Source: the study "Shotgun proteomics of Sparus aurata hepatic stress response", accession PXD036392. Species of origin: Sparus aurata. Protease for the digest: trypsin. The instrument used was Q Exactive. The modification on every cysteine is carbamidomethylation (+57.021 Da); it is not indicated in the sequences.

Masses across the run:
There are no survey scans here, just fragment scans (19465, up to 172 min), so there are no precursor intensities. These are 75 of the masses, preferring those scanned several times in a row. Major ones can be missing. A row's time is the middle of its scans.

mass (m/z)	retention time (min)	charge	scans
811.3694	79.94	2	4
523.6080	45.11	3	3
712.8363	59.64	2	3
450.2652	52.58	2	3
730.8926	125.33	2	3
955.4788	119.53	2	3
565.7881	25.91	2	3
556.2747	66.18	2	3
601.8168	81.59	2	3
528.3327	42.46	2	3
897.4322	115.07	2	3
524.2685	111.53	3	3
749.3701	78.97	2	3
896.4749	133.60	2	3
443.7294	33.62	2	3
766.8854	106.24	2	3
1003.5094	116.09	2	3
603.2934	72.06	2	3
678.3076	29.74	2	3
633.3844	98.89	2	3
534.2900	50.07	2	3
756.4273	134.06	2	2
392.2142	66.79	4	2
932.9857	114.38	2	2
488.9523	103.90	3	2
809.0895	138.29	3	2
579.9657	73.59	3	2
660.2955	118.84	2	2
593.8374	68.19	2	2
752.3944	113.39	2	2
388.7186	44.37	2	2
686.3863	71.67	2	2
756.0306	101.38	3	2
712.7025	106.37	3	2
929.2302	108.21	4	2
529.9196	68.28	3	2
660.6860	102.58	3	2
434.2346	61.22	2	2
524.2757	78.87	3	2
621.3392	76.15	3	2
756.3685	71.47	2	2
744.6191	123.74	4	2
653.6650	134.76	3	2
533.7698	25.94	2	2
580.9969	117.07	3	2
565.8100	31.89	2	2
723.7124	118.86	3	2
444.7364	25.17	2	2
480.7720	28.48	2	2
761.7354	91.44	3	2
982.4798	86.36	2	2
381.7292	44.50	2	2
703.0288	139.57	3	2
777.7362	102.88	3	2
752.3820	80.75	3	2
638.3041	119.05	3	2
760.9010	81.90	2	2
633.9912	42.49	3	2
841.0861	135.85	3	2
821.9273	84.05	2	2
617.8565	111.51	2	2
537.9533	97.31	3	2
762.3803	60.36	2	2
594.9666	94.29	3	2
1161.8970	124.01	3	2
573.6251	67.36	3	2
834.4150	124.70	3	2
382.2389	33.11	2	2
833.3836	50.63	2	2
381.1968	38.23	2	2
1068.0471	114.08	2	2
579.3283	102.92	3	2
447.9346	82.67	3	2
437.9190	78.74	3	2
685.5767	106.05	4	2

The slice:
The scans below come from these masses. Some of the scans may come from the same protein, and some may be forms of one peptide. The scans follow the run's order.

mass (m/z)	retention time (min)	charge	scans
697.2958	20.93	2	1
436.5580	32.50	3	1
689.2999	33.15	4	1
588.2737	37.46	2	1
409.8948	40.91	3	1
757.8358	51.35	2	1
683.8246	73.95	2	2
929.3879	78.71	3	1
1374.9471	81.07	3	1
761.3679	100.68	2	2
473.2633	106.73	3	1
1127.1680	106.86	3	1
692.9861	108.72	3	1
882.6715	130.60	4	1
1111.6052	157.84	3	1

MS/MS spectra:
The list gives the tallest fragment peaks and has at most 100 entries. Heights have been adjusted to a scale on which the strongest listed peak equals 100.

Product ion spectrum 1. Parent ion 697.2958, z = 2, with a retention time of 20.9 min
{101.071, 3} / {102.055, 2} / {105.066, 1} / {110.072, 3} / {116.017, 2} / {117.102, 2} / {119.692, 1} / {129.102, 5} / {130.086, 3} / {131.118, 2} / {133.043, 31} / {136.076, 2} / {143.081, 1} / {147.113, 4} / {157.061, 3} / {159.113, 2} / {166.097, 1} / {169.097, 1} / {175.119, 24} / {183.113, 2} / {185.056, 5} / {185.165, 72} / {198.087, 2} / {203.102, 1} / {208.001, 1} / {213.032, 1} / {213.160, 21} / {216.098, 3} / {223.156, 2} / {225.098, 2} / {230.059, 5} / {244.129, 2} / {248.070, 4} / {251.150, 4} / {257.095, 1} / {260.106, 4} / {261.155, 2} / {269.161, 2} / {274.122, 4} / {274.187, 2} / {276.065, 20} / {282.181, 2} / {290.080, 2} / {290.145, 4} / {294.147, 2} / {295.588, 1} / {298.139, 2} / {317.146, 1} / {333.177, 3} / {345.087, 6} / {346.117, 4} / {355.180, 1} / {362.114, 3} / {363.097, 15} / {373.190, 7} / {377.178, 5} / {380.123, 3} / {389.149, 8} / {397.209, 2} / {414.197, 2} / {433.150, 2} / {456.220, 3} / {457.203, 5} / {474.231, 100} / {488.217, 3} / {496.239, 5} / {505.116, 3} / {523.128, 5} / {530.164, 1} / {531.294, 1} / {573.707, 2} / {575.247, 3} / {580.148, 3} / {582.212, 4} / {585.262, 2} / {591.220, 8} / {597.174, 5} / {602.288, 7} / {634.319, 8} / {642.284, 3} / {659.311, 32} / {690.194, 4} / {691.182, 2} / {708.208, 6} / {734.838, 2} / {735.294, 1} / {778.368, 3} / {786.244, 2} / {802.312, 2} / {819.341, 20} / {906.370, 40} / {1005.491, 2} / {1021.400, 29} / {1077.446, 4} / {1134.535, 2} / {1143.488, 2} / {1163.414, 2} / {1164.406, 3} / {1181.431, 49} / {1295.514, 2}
Interpreted peaks: 101.071 [Imm-Q], 133.043 [Imm-C(cam)], 175.119 [y1], 185.165 [a2], 213.160 [b2], 230.059 [SC-H2O internal], 248.070 [SC internal], 274.122 [IC internal], 276.065 [CD internal], 290.145 [y2], 345.087 [CDS-H2O internal], 346.117 [CGQ internal], 355.180 [b3-H2O], 363.097 [CDS internal], 373.190 [b3], 377.178 [y3], 389.149 [ICD internal], 433.150 [SCGQ internal], 456.220 [y4-H2O], 457.203 [y4-NH3], 474.231 [y4], 488.217 [b4], 523.128 [CDSC internal], 575.247 [b5], 582.212 [y10-H2O^2+], 585.262 [y5-NH3], 591.220 [y10^2+], 602.288 [y5], 642.284 [y6-NH3], 659.311 [y6], 802.312 [y7-NH3], 819.341 [y7], 906.370 [y8], 1021.400 [y9], 1163.414 [y10-H2O], 1164.406 [y10-NH3], 1181.431 [y10]
Peptide: VICDSCGQPSDR
Probability: 0.99
Protein: Lamin A (LMNA, A0A671W445)

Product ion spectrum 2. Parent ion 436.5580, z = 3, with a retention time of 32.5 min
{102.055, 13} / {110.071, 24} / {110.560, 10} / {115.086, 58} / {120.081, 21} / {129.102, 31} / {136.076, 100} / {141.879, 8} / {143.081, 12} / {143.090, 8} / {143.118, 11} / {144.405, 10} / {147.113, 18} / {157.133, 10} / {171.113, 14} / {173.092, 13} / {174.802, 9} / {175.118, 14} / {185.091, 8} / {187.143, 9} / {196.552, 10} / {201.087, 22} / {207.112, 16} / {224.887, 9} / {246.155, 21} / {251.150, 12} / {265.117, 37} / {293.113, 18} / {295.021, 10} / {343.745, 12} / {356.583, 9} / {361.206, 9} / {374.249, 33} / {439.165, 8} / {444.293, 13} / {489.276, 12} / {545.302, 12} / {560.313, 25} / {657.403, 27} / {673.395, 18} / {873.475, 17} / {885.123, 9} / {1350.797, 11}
Interpreted peaks: 102.055 [Imm-E], 115.086 [a2], 129.102 [y1-H2O], 136.076 [Imm-Y], 143.081 [b2], 147.113 [y1], 374.249 [y3], 489.276 [y4], 560.313 [y5], 673.395 [y6], 873.475 [y8]
Peptide: AAYEAELADARK
Probability: 0.99
Protein: Lamin A (LMNA, A0A671W445)

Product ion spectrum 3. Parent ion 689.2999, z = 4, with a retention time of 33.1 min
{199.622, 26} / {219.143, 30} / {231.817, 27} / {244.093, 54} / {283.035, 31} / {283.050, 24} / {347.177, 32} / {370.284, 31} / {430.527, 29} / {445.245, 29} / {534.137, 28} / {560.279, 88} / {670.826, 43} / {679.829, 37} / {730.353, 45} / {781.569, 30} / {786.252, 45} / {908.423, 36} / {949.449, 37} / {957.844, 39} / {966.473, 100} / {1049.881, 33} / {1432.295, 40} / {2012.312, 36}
Interpreted peaks: 244.093 [DQ internal], 560.279 [y5], 670.826 [y13-H2O^2+], 679.829 [y13^2+], 730.353 [y14^2+], 908.423 [y18-H2O^2+], 949.449 [y9-NH3], 966.473 [y9]
Peptide: MSSWDQADSSAETPGHTPAHTPSNSR
Probability: 0.60
Protein: Splicing factor 3B subunit 1 (SF3B1, A0A671YK81), if the peptide is right

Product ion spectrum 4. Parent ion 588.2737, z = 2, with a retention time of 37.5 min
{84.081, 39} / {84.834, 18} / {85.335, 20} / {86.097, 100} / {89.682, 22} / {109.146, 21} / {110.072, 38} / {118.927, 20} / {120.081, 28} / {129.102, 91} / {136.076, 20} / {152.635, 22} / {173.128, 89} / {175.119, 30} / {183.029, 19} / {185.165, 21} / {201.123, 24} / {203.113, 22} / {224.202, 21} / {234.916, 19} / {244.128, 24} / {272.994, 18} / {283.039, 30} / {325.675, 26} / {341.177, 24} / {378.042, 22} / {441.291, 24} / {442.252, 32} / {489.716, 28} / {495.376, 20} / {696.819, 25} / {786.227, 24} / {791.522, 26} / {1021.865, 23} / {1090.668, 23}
Interpreted peaks: none made
Peptide: none found

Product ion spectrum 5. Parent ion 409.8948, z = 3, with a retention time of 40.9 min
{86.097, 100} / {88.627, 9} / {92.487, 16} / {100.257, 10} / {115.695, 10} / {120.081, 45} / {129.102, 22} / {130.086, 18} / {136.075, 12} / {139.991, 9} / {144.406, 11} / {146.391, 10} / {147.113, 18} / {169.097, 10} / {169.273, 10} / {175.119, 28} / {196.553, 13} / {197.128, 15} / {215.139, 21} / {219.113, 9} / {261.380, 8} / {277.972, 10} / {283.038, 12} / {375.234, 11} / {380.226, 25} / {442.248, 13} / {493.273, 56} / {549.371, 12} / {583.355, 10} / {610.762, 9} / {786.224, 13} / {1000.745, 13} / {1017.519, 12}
Interpreted peaks: none made
Peptide: none found

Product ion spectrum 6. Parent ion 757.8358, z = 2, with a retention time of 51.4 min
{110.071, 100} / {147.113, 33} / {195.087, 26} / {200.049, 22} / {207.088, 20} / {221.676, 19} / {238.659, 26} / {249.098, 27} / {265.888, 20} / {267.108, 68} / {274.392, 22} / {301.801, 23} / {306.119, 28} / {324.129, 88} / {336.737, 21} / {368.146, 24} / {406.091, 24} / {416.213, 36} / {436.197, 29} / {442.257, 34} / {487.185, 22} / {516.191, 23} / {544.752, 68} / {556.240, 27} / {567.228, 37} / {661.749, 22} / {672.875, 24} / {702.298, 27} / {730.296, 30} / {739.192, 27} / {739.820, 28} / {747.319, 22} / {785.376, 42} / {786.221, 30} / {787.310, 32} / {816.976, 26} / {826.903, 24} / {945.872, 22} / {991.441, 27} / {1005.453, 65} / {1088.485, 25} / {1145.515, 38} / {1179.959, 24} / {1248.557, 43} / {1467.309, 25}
Interpreted peaks: 110.071 [Imm-H], 147.113 [y1], 195.087 [HG internal], 249.098 [b2-H2O], 267.108 [b2], 306.119 [b3-H2O], 324.129 [b3], 416.213 [y4], 567.228 [b5], 702.298 [a6], 730.296 [b6], 785.376 [y8], 787.310 [b7], 1005.453 [y10], 1248.557 [y12]
Peptide: [Acetyl]-SHGWGYGPTNGPDK
Probability: 0.99
Protein: Carbonic anhydrase (cahz, A0A671VMP8)

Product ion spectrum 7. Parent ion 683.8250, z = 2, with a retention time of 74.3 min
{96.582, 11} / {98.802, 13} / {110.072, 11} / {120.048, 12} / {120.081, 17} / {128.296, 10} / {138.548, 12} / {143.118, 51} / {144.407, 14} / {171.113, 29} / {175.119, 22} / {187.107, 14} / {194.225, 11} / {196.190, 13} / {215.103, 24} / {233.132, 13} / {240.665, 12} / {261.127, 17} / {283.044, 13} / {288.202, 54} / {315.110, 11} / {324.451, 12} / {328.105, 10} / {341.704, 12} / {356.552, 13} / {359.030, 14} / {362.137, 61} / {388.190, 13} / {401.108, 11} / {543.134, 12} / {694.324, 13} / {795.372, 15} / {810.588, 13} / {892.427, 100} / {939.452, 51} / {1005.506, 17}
Interpreted peaks: 120.081 [Imm-F], 175.119 [y1], 187.107 [a2], 215.103 [b2], 362.137 [b3], 694.324 [y6], 795.372 [y7], 892.427 [y8], 1005.506 [y9]
Peptide: DVM[Oxidation]LPTGSFNNR
Probability: 0.99
Protein: 2,4-dienoyl-CoA reductase [(3E)-enoyl-CoA-producing], mitochondrial (DECR1, A0A671UXB6)

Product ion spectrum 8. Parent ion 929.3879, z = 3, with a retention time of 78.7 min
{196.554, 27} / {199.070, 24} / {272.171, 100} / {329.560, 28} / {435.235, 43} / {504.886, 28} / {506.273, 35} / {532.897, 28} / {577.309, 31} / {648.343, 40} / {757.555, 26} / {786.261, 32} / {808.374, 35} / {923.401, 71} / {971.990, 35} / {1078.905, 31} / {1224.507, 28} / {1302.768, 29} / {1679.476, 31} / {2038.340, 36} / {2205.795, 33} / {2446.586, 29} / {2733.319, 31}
Interpreted peaks: 272.171 [y2], 435.235 [y3], 506.273 [y4], 577.309 [y5], 648.343 [y6], 808.374 [y7], 923.401 [y8]
Peptide: LSEGYWNDGEPNNSGNEDCAAAYPR
Probability: 0.90
Protein: C-type lectin domain family 4 member M-like (LOC115566269, A0A671U7I0)

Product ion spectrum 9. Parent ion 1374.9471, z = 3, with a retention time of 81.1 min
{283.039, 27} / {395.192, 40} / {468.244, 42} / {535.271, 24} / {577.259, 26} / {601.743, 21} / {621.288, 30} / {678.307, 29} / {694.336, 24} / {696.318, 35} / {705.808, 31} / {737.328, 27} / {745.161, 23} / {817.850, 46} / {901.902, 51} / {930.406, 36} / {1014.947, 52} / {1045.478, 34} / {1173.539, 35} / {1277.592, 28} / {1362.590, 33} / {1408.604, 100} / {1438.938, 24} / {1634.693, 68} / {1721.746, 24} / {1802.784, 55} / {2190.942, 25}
Interpreted peaks: none made
Peptide: no confident match

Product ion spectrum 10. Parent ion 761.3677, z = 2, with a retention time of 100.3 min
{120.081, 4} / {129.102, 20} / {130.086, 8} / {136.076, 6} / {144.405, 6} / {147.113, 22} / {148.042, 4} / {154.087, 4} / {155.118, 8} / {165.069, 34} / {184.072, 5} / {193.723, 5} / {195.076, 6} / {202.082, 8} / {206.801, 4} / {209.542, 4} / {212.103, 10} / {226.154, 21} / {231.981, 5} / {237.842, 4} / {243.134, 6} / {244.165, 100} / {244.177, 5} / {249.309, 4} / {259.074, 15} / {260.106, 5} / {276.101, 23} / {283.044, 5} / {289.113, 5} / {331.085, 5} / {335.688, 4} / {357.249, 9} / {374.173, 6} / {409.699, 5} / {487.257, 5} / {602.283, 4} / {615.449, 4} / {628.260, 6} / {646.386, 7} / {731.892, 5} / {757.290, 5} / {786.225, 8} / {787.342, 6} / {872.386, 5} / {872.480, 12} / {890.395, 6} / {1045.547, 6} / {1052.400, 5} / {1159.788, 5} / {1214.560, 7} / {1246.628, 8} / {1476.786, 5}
Interpreted peaks: 129.102 [y1-H2O], 130.086 [y1-NH3], 147.113 [y1], 212.103 [b2-CH4SO], 226.154 [y2-H2O], 244.165 [y2], 259.074 [b2-NH3], 276.101 [b2], 289.113 [SNS internal], 357.249 [y3], 374.173 [LEM internal], 487.257 [LEML internal], 1052.400 [b9], 1246.628 [y11]
Peptide: M[Oxidation]QSNSDLEMLIPK
Probability: 0.99
Protein: glutathione transferase (gstt1a, A0A671X715)

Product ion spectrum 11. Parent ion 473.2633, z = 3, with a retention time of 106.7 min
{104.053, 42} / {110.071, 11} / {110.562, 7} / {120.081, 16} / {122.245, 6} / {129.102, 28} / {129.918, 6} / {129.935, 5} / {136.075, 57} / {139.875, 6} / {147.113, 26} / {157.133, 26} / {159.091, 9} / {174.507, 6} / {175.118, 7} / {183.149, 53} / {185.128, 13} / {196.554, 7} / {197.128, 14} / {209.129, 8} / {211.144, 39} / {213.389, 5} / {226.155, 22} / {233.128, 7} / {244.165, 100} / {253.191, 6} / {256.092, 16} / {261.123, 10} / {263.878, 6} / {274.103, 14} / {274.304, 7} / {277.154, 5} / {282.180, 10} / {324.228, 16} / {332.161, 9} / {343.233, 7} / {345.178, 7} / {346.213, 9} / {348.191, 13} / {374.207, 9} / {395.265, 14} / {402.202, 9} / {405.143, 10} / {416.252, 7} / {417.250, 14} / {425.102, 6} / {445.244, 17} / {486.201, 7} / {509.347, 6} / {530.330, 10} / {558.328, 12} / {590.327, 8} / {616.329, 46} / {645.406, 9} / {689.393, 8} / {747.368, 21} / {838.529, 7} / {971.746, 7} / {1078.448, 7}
Interpreted peaks: 104.053 [Imm-M], 129.102 [y1-H2O], 136.075 [Imm-Y], 147.113 [y1], 157.133 [a2], 183.149 [PI-CO internal], 185.128 [b2], 197.128 [VP internal], 211.144 [PI internal], 226.155 [y2-H2O], 233.128 [YP-CO internal], 244.165 [y2], 256.092 [GSE-H2O internal], 261.123 [YP internal], 274.103 [GSE internal], 277.154 [LY internal], 324.228 [PII internal], 343.233 [y3], 348.191 [b3], 374.207 [LYP internal], 405.143 [MGSE internal], 417.250 [a4], 445.244 [b4], 530.330 [a5], 558.328 [b5], 616.329 [y6], 747.368 [y7]
Peptide: ALYPIIMGSEVPK
Probability: 0.99
Protein: glutathione transferase (gstt1a, A0A671X715)

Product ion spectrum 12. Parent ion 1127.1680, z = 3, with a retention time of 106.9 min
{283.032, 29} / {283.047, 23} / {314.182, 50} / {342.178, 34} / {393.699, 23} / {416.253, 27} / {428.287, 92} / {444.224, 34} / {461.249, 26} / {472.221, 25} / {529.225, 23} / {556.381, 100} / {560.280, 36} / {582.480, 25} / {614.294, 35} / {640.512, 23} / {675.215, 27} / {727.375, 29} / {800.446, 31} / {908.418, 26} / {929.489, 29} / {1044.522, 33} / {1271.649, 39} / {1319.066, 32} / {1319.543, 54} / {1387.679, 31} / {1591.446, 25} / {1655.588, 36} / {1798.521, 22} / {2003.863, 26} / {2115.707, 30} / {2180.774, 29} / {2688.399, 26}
Interpreted peaks: 314.182 [a4], 342.178 [b4], 428.287 [y4], 472.221 [b5-NH3], 556.381 [y5], 560.280 [b6], 614.294 [b7-NH3], 727.375 [b8-NH3], 800.446 [y7], 929.489 [y8], 1044.522 [y9], 1271.649 [y11], 2003.863 [y17]
Peptide: GGNIFAALSQSQSDDEDEEDNLDEEDKPAIK
Probability: 0.90
Protein: ATP-binding cassette sub-family F member 1 (ABCF1, A0A671U290)

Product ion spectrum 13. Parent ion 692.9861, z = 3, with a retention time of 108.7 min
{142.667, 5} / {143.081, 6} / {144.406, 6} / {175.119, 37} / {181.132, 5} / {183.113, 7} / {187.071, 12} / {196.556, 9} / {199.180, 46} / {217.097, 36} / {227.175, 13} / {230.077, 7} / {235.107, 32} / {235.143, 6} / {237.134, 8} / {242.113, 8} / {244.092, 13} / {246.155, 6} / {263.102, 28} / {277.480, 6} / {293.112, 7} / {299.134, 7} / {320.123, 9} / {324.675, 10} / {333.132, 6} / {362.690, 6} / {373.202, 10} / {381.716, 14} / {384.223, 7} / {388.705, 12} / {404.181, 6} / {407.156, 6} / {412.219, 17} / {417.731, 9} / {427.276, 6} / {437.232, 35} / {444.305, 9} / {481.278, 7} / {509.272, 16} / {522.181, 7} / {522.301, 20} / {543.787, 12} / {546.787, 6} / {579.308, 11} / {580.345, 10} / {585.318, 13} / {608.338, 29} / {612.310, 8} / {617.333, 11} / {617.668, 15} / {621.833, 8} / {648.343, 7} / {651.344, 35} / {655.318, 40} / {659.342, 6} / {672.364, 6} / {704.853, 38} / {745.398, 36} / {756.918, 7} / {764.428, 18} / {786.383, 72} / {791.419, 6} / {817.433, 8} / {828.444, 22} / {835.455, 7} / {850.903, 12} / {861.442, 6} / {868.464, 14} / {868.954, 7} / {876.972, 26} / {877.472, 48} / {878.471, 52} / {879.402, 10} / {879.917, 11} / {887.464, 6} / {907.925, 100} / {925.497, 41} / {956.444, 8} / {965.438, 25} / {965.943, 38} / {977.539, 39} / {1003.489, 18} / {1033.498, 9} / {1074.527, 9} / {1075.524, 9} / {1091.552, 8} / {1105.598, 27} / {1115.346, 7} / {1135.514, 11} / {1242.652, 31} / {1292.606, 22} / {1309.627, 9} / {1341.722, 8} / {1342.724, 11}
Interpreted peaks: 175.119 [y1], 230.077 [DGG internal], 235.107 [a2], 244.092 [GGE internal], 263.102 [b2], 320.123 [b3], 407.156 [GGEY internal], 417.731 [y6^2+], 427.276 [y3-NH3], 444.305 [y3], 655.318 [y11^2+], 704.853 [y12^2+], 786.383 [y13^2+], 817.433 [y6-NH3], 850.903 [y14^2+], 907.925 [y16^2+], 965.438 [y17^2+], 965.943 [y17^2+ M+1], 1003.489 [y8-NH3], 1074.527 [y9-NH3], 1075.524 [y9-NH3 M+1], 1091.552 [y9], 1292.606 [y11-NH3], 1309.627 [y11]
Peptide: FDGGEYVSMAGEFNELRR
Probability: 0.99
Protein: 2,4-dienoyl-CoA reductase [(3E)-enoyl-CoA-producing], mitochondrial (DECR1, A0A671UXB6)
Likely interfering peptide: IIPPGSGIVHQVNLEYLAR, 3+, precursor 692.72. Ions: 227.175 [b2], 246.155 [y2], 522.301 [y4], 651.344 [y5], 764.428 [y6], 878.471 [y7], 977.539 [y8], 1105.598 [y9], 1242.652 [y10], 1341.722 [y11]

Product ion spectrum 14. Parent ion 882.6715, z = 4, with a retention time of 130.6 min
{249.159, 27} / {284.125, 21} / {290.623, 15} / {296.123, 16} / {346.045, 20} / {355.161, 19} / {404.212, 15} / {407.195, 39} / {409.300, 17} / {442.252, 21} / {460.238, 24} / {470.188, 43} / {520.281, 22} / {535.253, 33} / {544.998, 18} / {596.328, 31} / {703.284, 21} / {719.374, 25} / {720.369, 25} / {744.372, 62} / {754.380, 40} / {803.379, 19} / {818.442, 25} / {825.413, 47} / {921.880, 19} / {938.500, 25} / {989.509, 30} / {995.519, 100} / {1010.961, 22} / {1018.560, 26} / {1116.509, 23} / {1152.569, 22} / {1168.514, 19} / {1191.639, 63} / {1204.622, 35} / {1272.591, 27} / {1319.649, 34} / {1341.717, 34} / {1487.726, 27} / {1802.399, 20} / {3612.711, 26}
Interpreted peaks: none made
Peptide: no peptide assigned

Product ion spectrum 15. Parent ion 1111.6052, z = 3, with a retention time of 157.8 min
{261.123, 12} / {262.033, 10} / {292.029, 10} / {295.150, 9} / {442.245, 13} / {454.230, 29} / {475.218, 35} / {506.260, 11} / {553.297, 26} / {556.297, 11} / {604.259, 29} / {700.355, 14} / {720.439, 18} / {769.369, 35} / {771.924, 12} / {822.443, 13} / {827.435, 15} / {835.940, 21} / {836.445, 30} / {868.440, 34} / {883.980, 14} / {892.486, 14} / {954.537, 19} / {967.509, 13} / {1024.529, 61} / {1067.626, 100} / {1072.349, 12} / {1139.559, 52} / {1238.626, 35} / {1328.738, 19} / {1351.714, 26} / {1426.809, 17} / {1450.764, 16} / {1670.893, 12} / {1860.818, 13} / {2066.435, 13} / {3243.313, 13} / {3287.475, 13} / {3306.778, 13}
Interpreted peaks: 261.123 [PY internal], 454.230 [y4], 475.218 [PYVD internal], 553.297 [y5], 604.259 [PYVDE internal], 720.439 [b7], 769.369 [y7], 835.940 [b15^2+], 836.445 [b15^2+ M+1], 868.440 [y8], 892.486 [b16^2+], 954.537 [b9], 967.509 [y9], 1024.529 [y10], 1067.626 [b10], 1139.559 [y11], 1238.626 [y12], 1351.714 [y13], 1426.809 [b13], 1450.764 [y14], 1670.893 [b15]
Peptide: ILVTHGVSFLPYVDEIVVLVDGVVSEVGSYK
Probability: 0.99
Protein: ATP-binding cassette, sub-family C (CFTR/MRP), member 2 (abcc2, A0A671YF49)

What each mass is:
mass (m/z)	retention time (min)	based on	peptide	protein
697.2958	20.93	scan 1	VICDSCGQPSDR	LMNA
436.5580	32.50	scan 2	AAYEAELADARK	LMNA
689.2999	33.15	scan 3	MSSWDQADSSAETPGHTPAHTPSNSR (uncertain)	SF3B1, if the peptide is right
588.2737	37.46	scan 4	unknown	-
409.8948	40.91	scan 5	unknown	-
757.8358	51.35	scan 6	[Acetyl]-SHGWGYGPTNGPDK	cahz
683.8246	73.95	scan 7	DVM[Oxidation]LPTGSFNNR	DECR1
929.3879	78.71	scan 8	LSEGYWNDGEPNNSGNEDCAAAYPR	C-type lectin domain family 4 member M-like (A0A671U7I0)
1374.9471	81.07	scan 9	unknown	-
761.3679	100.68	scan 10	M[Oxidation]QSNSDLEMLIPK	gstt1a
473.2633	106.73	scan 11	ALYPIIMGSEVPK	gstt1a
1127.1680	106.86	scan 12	GGNIFAALSQSQSDDEDEEDNLDEEDKPAIK	ABCF1
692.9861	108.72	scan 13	FDGGEYVSMAGEFNELRR	DECR1
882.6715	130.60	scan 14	unknown	-
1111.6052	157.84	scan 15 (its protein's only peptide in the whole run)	ILVTHGVSFLPYVDEIVVLVDGVVSEVGSYK	abcc2 (rests on one peptide)

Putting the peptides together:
- Scans 1 and 2: 2 peptides of Lamin A (LMNA, A0A671W445). These scans cover residues 72-83 and 602-613 of its 651 residues.
- Scans 7 and 13: 2 peptides of 2,4-dienoyl-CoA reductase [(3E)-enoyl-CoA-producing], mitochondrial (DECR1, A0A671UXB6). These scans cover residues 42-53 and 292-309 of its 328 residues.
- Scans 10 and 11: 2 peptides of glutathione transferase (gstt1a, A0A671X715). These scans cover residues 158-170 and 264-276 of its 282 residues.